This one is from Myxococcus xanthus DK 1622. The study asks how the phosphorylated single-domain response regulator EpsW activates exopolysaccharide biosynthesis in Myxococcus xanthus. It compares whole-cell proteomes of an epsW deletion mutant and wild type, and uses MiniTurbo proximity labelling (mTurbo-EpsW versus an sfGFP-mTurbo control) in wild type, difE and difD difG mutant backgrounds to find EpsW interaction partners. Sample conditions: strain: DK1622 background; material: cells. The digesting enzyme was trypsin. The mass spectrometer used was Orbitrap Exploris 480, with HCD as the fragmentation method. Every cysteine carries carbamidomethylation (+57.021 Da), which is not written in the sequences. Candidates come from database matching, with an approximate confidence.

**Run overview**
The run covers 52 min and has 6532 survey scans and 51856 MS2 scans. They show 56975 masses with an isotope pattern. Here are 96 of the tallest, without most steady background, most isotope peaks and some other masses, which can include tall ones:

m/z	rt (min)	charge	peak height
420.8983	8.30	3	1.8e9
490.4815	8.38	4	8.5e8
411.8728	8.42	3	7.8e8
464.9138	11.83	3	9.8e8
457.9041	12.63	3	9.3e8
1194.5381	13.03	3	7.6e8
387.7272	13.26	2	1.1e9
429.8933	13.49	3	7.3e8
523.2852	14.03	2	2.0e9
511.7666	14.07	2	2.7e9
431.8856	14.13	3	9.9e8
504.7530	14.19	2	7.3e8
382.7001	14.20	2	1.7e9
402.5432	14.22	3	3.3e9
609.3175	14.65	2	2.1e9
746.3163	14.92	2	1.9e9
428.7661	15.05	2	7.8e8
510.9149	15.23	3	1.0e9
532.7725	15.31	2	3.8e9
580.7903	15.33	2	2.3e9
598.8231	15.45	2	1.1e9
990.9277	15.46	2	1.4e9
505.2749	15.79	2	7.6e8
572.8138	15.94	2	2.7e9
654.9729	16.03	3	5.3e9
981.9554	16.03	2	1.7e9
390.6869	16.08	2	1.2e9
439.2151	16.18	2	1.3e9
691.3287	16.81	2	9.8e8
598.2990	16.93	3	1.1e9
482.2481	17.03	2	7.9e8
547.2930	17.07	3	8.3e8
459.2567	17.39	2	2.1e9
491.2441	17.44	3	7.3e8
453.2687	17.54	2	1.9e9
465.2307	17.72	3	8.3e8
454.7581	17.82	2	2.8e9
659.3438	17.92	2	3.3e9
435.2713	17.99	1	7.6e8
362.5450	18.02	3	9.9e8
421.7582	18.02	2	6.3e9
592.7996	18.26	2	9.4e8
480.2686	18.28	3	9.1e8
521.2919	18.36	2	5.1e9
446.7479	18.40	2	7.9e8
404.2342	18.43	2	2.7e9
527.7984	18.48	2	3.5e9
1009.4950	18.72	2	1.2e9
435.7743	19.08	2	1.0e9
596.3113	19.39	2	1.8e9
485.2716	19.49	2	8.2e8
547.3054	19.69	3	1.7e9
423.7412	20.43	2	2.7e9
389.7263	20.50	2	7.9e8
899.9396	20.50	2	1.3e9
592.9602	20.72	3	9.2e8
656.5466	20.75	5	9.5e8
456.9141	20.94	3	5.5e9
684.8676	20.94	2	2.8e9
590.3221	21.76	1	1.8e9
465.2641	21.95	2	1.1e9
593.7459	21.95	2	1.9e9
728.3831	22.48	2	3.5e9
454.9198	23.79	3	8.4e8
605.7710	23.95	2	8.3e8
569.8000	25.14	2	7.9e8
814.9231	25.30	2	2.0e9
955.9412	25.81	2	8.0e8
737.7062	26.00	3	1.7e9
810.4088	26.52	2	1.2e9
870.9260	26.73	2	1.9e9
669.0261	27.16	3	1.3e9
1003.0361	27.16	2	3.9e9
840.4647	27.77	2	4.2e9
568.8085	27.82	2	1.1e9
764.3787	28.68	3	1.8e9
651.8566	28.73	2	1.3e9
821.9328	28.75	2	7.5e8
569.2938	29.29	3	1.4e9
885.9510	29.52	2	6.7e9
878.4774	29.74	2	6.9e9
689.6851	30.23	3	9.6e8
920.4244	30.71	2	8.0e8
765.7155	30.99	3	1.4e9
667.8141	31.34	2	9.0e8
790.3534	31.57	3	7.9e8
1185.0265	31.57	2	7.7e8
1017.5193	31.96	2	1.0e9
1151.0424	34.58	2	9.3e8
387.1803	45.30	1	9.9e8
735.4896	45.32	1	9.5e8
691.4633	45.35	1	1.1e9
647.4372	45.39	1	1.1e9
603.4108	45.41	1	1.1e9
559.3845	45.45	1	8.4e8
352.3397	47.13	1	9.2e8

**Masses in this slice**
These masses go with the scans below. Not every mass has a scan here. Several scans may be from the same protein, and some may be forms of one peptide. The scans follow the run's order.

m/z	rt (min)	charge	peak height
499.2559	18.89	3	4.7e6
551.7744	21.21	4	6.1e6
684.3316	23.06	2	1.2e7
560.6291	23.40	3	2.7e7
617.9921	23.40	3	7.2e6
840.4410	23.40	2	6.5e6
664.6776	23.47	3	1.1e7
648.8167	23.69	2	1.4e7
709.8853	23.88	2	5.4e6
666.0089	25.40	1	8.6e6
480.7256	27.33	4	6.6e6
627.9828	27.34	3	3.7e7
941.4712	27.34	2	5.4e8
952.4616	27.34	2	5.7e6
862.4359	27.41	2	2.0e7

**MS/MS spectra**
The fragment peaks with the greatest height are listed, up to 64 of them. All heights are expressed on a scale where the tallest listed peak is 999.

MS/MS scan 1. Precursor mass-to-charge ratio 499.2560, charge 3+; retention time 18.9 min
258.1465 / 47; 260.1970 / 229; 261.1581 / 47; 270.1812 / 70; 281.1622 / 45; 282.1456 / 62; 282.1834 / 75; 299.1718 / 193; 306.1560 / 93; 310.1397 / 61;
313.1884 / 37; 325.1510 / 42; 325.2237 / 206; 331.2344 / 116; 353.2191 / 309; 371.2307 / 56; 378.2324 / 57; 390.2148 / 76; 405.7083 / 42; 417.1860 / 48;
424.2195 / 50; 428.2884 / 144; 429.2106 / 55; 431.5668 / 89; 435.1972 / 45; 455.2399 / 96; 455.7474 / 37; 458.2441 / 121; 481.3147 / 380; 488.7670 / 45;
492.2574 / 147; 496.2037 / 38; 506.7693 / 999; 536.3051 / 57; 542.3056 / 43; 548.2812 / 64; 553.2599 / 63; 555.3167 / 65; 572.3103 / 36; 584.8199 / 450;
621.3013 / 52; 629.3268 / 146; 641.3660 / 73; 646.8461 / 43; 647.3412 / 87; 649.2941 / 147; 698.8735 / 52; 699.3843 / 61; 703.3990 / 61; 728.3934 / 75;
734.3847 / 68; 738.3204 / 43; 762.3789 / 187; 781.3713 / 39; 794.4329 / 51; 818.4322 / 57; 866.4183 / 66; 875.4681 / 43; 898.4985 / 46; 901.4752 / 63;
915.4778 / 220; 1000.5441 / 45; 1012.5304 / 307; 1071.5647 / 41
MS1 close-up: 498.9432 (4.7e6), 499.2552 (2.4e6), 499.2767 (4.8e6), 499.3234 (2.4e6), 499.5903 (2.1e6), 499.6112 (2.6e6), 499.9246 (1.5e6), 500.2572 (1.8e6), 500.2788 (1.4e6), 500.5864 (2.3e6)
Call: KDGQYGLIEPHAPA
Estimated confidence: 0.85
Protein: Ribosome hibernation promoting factor (yfiA, Q1DDE8)
Marked peaks: b7 762.3789, y5 492.2574, b6 649.2941, y7 734.3847, b4 429.2106, y6 621.3013, y3 258.1465, b8 875.4681, b6++ 325.1510

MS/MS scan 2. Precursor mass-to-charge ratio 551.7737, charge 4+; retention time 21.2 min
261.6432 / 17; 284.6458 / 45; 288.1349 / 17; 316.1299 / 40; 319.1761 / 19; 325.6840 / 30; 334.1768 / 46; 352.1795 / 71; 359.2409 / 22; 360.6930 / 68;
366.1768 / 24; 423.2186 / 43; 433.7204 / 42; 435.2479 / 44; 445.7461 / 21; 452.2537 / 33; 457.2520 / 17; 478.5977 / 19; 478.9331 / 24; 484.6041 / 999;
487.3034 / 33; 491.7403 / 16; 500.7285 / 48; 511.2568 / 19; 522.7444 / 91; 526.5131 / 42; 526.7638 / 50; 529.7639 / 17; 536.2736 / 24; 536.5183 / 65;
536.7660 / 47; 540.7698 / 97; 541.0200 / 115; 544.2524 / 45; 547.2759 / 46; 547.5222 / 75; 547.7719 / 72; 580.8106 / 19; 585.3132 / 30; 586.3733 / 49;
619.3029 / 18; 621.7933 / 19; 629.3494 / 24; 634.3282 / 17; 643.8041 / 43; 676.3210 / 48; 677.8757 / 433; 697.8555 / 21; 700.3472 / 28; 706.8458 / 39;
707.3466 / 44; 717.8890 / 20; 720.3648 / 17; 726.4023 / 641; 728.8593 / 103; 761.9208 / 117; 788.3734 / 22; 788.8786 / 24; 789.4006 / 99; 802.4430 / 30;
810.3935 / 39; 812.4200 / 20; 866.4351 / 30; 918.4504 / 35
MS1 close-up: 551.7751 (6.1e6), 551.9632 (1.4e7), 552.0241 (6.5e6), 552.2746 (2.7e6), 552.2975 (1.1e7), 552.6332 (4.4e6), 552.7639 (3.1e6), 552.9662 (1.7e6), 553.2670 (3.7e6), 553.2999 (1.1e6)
Call: no reliable match

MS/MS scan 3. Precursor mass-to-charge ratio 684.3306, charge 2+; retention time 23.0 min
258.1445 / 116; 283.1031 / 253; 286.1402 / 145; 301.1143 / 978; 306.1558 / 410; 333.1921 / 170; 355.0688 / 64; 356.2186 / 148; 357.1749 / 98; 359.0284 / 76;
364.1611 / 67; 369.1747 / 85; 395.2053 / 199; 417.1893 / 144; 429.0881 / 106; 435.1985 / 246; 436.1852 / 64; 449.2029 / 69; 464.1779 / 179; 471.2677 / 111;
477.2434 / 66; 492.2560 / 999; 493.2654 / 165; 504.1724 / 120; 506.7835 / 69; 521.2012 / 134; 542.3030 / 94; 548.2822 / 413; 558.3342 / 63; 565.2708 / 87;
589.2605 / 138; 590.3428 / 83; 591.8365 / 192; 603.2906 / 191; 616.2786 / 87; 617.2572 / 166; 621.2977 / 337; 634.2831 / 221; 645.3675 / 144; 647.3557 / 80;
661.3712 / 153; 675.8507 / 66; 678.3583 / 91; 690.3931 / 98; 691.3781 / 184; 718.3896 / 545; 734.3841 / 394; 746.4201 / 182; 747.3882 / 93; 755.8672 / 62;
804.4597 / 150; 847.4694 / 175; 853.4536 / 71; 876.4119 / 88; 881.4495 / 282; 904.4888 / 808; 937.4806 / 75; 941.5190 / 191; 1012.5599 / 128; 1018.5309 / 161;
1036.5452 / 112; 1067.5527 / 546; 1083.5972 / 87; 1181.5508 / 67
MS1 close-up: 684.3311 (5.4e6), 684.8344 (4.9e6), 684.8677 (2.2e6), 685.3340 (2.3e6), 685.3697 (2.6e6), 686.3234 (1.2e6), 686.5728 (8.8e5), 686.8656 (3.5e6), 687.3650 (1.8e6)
Compared with scan 1, the neutral mass is about 128.10 Da lighter. The peaks in common include scan 1's y3, y5, y6 and y7. Shifted by that mass: that scan's b4 to 301.1143 (b3 here), b6 to 521.2012 (b5 here), b7 to 634.2831 (b6 here).
Call: DGQYGLIEPHAPA
Estimated confidence: 0.99
Protein: Ribosome hibernation promoting factor (yfiA, Q1DDE8)
Marked peaks: y5 492.2560, b3 301.1143, y9 904.4888, y10 1067.5527, internal PHA 306.1558, y7 734.3841, y6 621.2977, b3-H2O 283.1031, internal EPHA 435.1985, b6 634.2831, y4 395.2053, y6-H2O 603.2906, b4 464.1779, y8 847.4694, b6-NH3 617.2572, internal LIE 356.2186, b5 521.2012, b5-NH3 504.1724, y3 258.1445, b8 876.4119, b6-H2O 616.2786, b11 1181.5508, internal EPH 364.1611, internal IEPH 477.2434, a4 436.1852

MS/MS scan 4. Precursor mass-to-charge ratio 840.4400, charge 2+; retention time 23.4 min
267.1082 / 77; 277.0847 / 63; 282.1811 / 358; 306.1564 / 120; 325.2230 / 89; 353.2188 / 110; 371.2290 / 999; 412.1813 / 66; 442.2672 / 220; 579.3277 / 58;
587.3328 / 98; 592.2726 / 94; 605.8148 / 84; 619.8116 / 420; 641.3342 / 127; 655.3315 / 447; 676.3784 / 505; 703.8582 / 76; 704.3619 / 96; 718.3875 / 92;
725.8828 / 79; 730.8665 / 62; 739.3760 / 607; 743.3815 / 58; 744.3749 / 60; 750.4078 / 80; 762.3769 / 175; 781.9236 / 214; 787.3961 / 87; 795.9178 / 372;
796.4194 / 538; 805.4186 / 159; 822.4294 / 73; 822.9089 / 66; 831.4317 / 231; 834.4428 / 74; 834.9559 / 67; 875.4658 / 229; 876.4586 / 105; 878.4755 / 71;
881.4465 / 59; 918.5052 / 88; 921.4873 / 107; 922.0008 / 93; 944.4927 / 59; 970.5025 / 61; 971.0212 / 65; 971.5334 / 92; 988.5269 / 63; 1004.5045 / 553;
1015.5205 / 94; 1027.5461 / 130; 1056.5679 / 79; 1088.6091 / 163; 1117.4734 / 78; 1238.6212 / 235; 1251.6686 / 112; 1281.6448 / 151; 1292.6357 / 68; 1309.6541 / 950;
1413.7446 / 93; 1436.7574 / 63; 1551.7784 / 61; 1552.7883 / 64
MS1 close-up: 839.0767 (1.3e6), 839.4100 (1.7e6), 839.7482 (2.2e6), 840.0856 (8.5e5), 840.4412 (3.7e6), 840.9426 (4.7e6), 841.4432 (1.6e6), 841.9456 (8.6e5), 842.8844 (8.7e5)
Relative to scan 1, the neutral mass is about 184.12 Da heavier. The peaks in common include that scan's b7 and b8. Moved by the same mass: scan 1's y3 to 442.2672 (y5 here), y5 to 676.3784 (y7 here), y6 to 805.4186 (y8 here), y7 to 918.5052 (y9 here).
Call: KDGQYGLIEPHAPAIA
Estimated confidence: 0.99
Protein: Ribosome hibernation promoting factor (yfiA, Q1DDE8)
Marked peaks: y4 371.2290, b12 1309.6541, b14++ 739.3760, b9 1004.5045, b15++ isotope 796.4194, y7 676.3784, b12++ 655.3315, b11++ 619.8116, b15++ 795.9178, internal PAI 282.1811, b11 1238.6212, precursor-H2O++ 831.4317, b8 875.4658, y5 442.2672, b7 762.3769, y11 1088.6091, y8 805.4186, internal PHA 306.1564, y12 1251.6686, y4-H2O 353.2188, internal PHAPAI 587.3328, b13++ isotope 704.3619, b5 592.2726, y9 918.5052, b13++ 703.8582, b12-NH3 1292.6357, b4-NH3 412.1813, y15 isotope 1552.7883, y14 1436.7574, b14-NH3++ 730.8665, y15 1551.7784, b7-H2O 744.3749, y6 579.3277

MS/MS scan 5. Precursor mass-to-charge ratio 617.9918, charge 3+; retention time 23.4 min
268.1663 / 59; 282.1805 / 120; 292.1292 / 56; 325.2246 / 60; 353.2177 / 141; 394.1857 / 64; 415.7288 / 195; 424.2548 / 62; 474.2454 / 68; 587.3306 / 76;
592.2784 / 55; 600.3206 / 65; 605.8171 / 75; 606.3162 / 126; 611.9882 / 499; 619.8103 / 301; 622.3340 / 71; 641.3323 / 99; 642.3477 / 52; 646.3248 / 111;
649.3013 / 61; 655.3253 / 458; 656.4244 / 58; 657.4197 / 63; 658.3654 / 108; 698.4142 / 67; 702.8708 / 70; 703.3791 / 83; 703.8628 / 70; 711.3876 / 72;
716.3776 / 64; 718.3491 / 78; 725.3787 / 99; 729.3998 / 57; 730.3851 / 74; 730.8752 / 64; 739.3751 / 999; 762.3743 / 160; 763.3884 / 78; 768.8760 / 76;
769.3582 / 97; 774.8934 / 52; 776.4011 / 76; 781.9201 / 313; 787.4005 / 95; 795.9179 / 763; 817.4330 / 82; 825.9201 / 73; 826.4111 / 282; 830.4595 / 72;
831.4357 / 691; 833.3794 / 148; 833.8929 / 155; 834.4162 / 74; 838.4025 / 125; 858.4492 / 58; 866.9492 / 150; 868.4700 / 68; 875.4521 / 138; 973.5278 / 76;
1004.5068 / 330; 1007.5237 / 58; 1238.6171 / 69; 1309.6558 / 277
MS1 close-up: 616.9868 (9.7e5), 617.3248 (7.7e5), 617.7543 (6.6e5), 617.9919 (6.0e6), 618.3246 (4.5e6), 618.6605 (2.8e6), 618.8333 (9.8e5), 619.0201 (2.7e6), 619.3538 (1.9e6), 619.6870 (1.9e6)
Against scan 4, the neutral mass is about 172.09 Da heavier. The two peak together, so the shorter may have broken off the longer in the ion source. Shared peaks include scan 4's b9, b11, b11++, b12, b12++, b13++, b14++ and b15++.
Call: KDGQYGLIEPHAPAIAAT
Estimated confidence: 0.99
Protein: Ribosome hibernation promoting factor (yfiA, Q1DDE8)
Marked peaks: b14++ 739.3751, b15++ 795.9179, b16++ 831.4357, precursor-H2O+++ 611.9882, b12++ 655.3253, b9 1004.5068, b11++ 619.8103, b12 1309.6558, y9-H2O++ 415.7288, b7 762.3743, b17++ 866.9492, internal APAI 353.2177, b8 875.4521, internal PAI 282.1805, b12-H2O++ 646.3248, b15-NH3++ 787.4005, y14-H2O++ 703.3791, y15++ 776.4011, internal PHAPAI 587.3306, y9-H2O 830.4595, b13++ 703.8628, b11 1238.6171, internal PHAPA 474.2454, b14-NH3++ 730.8752, internal PAIAA 424.2548, b6 649.3013, b8-NH3 858.4492, internal QY 292.1292, b5 592.2784

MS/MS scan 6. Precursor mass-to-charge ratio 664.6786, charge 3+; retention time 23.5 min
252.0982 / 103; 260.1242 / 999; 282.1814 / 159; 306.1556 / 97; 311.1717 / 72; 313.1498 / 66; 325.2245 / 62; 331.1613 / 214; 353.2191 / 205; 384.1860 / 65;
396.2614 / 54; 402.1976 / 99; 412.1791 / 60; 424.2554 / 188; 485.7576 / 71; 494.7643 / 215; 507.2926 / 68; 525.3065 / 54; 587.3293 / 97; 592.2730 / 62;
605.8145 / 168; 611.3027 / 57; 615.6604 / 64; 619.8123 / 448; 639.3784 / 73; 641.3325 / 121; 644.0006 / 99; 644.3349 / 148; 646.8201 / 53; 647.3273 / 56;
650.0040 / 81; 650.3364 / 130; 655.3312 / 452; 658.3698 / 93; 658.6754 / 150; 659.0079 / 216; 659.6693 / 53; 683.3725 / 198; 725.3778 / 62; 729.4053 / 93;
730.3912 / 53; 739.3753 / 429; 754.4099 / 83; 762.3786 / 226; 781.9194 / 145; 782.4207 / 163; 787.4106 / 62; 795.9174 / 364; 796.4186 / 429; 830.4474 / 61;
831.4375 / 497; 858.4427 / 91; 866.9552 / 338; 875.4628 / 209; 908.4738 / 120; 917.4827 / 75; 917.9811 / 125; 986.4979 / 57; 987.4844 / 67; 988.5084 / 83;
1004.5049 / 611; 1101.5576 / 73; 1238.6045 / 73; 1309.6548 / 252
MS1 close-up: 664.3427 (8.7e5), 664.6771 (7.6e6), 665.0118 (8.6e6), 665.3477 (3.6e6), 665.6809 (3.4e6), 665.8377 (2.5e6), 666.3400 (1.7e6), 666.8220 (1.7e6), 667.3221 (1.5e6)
Compared with scan 5, this peptide measures about 140.06 Da heavier. Shared peaks include scan 5's b9, b11++, b12, b12++, b14++, b15++, b16++ and b17++.
Call: KDGQYGLIEPHAPAIAAT(-h2o)GT
Estimated confidence: 0.70
Other contenders: KDGQYGLIEPHAPAIAATGT(-h2o) [0.20]
Protein: Ribosome hibernation promoting factor (yfiA, Q1DDE8)
Marked peaks (best match): y3 260.1242, b9 1004.5049, b16++ 831.4375, b12++ 655.3312, b11++ 619.8123, b14++ 739.3753, b15++ isotope 796.4186, b15++ 795.9174, b17++ 866.9552, b12 1309.6548, b7 762.3786, precursor-NH3+++ 659.0079, y11++ 494.7643, y4 331.1613, b8 875.4628, internal APAI 353.2191, y8 683.3725, internal PAIAA 424.2554, internal PAI 282.1814, precursor-H2O+++ 658.6754, b18++ 908.4738, y5 402.1976, internal PHAPAI 587.3293, internal PHA 306.1556, b8-NH3 858.4427, y9 754.4099, b10 1101.5576, y11-H2O++ 485.7576, internal PAIAAT(-h2o) 507.2926, b9-NH3 987.4844, y4-H2O 313.1498, y5-H2O 384.1860, b5 592.2730, b15-NH3++ 787.4106, b4-NH3 412.1791, b11-NH3++ 611.3027, b9-H2O 986.4979, b12-NH3++ isotope 647.3273, b12-NH3++ 646.8201

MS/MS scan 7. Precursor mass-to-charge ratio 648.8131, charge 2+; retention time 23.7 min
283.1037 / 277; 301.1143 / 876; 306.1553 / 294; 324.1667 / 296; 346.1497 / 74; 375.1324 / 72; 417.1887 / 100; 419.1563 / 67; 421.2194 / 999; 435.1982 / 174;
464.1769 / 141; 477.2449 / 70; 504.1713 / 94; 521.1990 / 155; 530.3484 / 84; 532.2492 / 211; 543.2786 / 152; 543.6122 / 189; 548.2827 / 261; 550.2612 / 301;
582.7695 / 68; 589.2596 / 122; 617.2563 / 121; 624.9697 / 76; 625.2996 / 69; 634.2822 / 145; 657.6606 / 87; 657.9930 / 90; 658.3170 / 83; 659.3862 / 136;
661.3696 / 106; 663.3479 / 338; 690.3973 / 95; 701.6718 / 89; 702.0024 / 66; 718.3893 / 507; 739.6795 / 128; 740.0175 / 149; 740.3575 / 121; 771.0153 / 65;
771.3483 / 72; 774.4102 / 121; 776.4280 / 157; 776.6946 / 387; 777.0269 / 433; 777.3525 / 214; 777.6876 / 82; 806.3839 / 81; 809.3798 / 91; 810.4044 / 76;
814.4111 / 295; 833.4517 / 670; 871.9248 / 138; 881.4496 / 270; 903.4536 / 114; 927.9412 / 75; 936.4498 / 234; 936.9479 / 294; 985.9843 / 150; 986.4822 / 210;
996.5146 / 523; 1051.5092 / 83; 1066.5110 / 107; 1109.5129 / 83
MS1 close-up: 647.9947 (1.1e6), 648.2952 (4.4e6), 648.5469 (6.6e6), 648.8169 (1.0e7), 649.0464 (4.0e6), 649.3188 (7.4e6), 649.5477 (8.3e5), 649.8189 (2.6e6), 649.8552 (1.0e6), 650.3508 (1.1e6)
Compared with scan 3, this peptide measures about 71.04 Da lighter. Recurring here: that scan's b3, b4, b5 and b6. Shifted by that mass: scan 3's y4 to 324.1667 (y3 here), y5 to 421.2194 (y4 here), y6 to 550.2612 (y5 here), y7 to 663.3479 (y6 here), y8 to 776.4280 (y7 here).
Call: DGQYGLIEPHAP
Estimated confidence: 0.99
Protein: Ribosome hibernation promoting factor (yfiA, Q1DDE8)
Marked peaks: y4 421.2194, b3 301.1143, y8 833.4517, y9 996.5146, y6 663.3479, y5 550.2612, y3 324.1667, y3-H2O 306.1553, b3-H2O 283.1037, y5-H2O 532.2492, internal EPHA 435.1982, y7 776.4280, b5 521.1990, b6 634.2822, b4 464.1769, b6-NH3 617.2563, b5-NH3 504.1713, internal IEPH 477.2449, b11-NH3++ 582.7695

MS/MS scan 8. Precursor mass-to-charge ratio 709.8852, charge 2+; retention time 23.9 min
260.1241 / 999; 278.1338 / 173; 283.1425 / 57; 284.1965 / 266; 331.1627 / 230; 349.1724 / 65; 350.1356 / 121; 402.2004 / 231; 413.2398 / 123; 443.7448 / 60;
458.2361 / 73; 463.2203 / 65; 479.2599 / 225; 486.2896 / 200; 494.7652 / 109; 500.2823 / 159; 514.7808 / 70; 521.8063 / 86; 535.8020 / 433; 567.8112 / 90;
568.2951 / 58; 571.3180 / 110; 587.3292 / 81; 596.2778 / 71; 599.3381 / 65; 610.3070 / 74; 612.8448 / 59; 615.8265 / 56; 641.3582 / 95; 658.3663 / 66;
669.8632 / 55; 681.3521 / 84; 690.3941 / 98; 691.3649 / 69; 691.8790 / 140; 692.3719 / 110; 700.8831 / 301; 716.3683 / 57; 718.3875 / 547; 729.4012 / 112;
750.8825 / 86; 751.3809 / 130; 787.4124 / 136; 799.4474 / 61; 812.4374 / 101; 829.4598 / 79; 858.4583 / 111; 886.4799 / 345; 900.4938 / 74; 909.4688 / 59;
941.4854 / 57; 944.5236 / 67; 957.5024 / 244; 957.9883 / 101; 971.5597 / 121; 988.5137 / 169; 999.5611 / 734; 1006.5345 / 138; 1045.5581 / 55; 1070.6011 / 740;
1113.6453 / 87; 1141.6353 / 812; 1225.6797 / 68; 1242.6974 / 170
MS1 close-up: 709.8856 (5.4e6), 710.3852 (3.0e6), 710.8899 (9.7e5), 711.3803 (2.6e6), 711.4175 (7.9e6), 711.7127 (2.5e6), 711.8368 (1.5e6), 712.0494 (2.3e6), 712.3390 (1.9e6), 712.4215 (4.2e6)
Call: GLIEPHAPAIAATGT
Estimated confidence: 0.99
Protein: Ribosome hibernation promoting factor (yfiA, Q1DDE8)
Marked peaks: y3-H2O 260.1241, b12 1141.6353, b11 1070.6011, b10 999.5611, b7 718.3875, b11++ 535.8020, b9 886.4799, precursor-H2O++ 700.8831, b3 284.1965, y5-H2O 402.2004, y4-H2O 331.1627, y3 278.1338, b13 1242.6974, y11-H2O 988.5137, b10++ 500.2823, y11 1006.5345, b4 413.2398, a10 971.5597, b12++ 571.3180, y11-H2O++ 494.7652, a7 690.3941, b14-H2O++ 641.3582, a12 1113.6453, internal PHAPAI 587.3292, y4 349.1724, b9++ 443.7448, b13-H2O++ 612.8448, y10 909.4688, y12++ 568.2951, y13-H2O++ 615.8265

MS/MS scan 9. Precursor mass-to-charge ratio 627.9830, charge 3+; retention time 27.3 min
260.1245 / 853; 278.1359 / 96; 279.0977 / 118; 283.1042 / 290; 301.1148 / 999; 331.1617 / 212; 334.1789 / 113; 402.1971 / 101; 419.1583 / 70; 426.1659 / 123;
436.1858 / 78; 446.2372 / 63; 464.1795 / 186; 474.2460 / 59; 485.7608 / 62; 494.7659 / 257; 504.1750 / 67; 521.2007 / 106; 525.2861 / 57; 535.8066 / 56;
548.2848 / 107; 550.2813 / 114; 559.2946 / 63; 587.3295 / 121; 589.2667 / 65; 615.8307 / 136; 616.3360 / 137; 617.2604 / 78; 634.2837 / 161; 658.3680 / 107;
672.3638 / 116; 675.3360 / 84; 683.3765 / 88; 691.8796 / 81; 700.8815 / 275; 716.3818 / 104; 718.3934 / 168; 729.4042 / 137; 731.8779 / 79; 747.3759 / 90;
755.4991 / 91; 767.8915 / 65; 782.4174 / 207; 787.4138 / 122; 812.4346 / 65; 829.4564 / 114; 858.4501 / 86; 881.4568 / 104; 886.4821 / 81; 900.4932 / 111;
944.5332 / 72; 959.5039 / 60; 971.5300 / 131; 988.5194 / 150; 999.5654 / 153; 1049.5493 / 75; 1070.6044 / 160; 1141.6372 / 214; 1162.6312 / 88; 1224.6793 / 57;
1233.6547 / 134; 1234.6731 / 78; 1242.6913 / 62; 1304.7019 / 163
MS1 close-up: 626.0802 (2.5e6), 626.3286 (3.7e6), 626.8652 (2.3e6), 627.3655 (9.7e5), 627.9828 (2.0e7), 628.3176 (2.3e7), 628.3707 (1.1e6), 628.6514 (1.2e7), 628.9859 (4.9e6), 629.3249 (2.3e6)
Relative to scan 8, this peptide measures about 463.17 Da heavier. The peaks in common include scan 8's y3. Shifted by that mass, divided by the ion's charge: that scan's b3 to 747.3759 (b7 here), b9++ to 675.3360 (b13++ here), b10++ to 731.8779 (b14++ here).
Call: DGQYGLIEPHAPAIAATGT
Estimated confidence: 0.90
Protein: Ribosome hibernation promoting factor (yfiA, Q1DDE8)
Marked peaks: b3 301.1148, y3-H2O 260.1245, b3-H2O 283.1042, y15-H2O++ 700.8815, y11-H2O++ 494.7659, y4-H2O 331.1617, y16-H2O++ 782.4174, b4 464.1795, b6 634.2837, y11-H2O 988.5194, y13-H2O++ isotope 616.3360, y13-H2O++ 615.8307, internal PHAPAI 587.3295, y14-H2O++ 672.3638, internal YGL 334.1789, b5 521.2007, y5-H2O 402.1971, y3 278.1359, b7 747.3759, y8-H2O 683.3765, b13++ 675.3360, b14++ 731.8779, b6-NH3 617.2604, a4 436.1858, b5-NH3 504.1750, y12-H2O++ 559.2946, y10-H2O++ 446.2372, internal PHAPA 474.2460

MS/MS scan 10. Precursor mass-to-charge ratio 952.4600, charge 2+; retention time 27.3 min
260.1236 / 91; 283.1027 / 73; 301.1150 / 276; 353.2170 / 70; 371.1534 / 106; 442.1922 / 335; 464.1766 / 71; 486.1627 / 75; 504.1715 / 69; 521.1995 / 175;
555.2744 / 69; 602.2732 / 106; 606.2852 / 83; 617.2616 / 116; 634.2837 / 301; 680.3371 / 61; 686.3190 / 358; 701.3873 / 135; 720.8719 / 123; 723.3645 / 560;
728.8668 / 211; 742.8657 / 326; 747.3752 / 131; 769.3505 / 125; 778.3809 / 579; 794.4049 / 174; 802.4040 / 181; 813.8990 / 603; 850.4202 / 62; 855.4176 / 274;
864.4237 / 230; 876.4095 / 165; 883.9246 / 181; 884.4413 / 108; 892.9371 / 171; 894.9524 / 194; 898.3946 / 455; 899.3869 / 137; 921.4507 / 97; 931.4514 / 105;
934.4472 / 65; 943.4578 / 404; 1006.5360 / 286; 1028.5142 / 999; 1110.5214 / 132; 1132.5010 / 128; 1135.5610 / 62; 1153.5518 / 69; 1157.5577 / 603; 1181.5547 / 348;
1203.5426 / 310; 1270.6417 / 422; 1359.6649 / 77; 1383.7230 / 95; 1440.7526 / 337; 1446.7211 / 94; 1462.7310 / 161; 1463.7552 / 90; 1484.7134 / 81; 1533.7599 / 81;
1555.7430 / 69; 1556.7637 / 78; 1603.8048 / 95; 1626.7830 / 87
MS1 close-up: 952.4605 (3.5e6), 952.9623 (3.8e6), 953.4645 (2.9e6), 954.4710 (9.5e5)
Call: no confident match

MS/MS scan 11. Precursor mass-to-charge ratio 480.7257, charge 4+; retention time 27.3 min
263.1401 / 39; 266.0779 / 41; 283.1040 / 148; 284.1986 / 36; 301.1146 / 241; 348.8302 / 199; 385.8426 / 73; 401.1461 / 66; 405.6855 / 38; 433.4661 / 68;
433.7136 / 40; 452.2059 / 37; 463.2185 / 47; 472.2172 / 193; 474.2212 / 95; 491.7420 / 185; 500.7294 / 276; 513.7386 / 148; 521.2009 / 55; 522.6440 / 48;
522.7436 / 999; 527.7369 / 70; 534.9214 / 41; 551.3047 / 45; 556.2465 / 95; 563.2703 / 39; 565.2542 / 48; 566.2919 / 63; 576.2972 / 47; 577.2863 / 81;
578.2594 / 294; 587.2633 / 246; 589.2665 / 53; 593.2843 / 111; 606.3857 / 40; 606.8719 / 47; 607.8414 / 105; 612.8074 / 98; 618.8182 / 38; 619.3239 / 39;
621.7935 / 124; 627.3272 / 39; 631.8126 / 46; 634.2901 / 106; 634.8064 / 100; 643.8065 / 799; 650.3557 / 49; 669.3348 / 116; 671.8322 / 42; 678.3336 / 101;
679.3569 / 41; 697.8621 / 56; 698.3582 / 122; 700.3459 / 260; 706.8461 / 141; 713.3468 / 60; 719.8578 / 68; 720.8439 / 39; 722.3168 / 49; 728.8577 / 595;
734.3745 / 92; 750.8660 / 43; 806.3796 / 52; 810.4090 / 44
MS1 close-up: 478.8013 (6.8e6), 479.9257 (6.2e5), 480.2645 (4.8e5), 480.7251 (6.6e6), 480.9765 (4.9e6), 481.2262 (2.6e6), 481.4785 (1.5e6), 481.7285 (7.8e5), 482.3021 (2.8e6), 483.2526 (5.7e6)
Call: none found

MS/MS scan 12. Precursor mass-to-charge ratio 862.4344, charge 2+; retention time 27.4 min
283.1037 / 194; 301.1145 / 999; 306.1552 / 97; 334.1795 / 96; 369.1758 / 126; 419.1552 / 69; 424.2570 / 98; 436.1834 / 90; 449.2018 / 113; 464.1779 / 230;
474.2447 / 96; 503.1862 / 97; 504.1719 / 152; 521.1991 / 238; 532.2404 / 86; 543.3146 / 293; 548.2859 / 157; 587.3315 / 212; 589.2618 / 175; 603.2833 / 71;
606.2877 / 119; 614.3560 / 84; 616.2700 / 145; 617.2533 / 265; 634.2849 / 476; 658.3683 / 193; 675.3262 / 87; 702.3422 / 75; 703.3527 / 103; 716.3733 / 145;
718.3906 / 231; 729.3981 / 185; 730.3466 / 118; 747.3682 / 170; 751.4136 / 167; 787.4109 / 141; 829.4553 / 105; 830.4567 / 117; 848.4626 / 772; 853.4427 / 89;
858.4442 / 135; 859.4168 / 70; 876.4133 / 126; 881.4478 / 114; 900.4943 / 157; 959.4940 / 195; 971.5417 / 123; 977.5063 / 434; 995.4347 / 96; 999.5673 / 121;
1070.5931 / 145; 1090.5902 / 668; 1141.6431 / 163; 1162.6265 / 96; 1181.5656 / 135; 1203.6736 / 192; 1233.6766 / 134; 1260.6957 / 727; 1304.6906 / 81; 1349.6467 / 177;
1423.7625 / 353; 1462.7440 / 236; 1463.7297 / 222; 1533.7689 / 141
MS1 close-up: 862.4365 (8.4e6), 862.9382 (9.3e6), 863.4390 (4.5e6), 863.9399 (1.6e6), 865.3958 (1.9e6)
Relative to scan 5, the neutral mass is about 128.10 Da lighter. Shifted by that mass: that scan's b5 to 464.1779 (b4 here), b6 to 521.1991 (b5 here), b7 to 634.2849 (b6 here), b8 to 747.3682 (b7 here), b9 to 876.4133 (b8 here).
Call: DGQYGLIEPHAPAIAAT
Estimated confidence: 0.99
Protein: Ribosome hibernation promoting factor (yfiA, Q1DDE8)
Marked peaks: b3 301.1145, y9 848.4626, y13 1260.6957, y11 1090.5902, b6 634.2849, y10 977.5063, y14 1423.7625, y6 543.3146, b6-NH3 617.2533, b5 521.1991, b14 1462.7440, b4 464.1779, internal PHAPAI 587.3315, y10-H2O 959.4940, b3-H2O 283.1037, y12 1203.6736, b13 1349.6467, b7 747.3682, y8 751.4136, b5-NH3 504.1719, b6-H2O 616.2700, b15 1533.7689, b11 1181.5656, b8 876.4133, a6 606.2877, b7-NH3 730.3466, y9-H2O 830.4567, internal PAIAA 424.2570, internal PHA 306.1552, b5-H2O 503.1862, internal PHAPA 474.2447, internal YGL 334.1795, a4 436.1834, b13++ 675.3262, y7 614.3560

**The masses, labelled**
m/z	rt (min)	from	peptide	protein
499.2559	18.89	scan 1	KDGQYGLIEPHAPA	yfiA
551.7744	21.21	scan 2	unknown	-
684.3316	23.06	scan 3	DGQYGLIEPHAPA	yfiA
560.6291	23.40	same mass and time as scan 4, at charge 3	KDGQYGLIEPHAPAIA	yfiA
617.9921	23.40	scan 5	KDGQYGLIEPHAPAIAAT	yfiA
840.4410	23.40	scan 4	KDGQYGLIEPHAPAIA	yfiA
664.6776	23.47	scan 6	KDGQYGLIEPHAPAIAAT(-h2o)GT (site uncertain)	yfiA
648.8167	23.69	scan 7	DGQYGLIEPHAP	yfiA
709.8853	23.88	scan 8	GLIEPHAPAIAATGT	yfiA
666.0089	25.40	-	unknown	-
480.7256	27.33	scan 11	unknown	-
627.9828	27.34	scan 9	DGQYGLIEPHAPAIAATGT	yfiA
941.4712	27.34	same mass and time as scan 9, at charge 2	DGQYGLIEPHAPAIAATGT	yfiA
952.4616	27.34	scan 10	unknown	-
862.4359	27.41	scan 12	DGQYGLIEPHAPAIAAT	yfiA

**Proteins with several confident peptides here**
- Scans 1, 3, 4, 5, 6, 7, 8, 9 and 12: 9 peptides of Ribosome hibernation promoting factor (yfiA, Q1DDE8). These scans cover residues 202-221 of its 221 residues.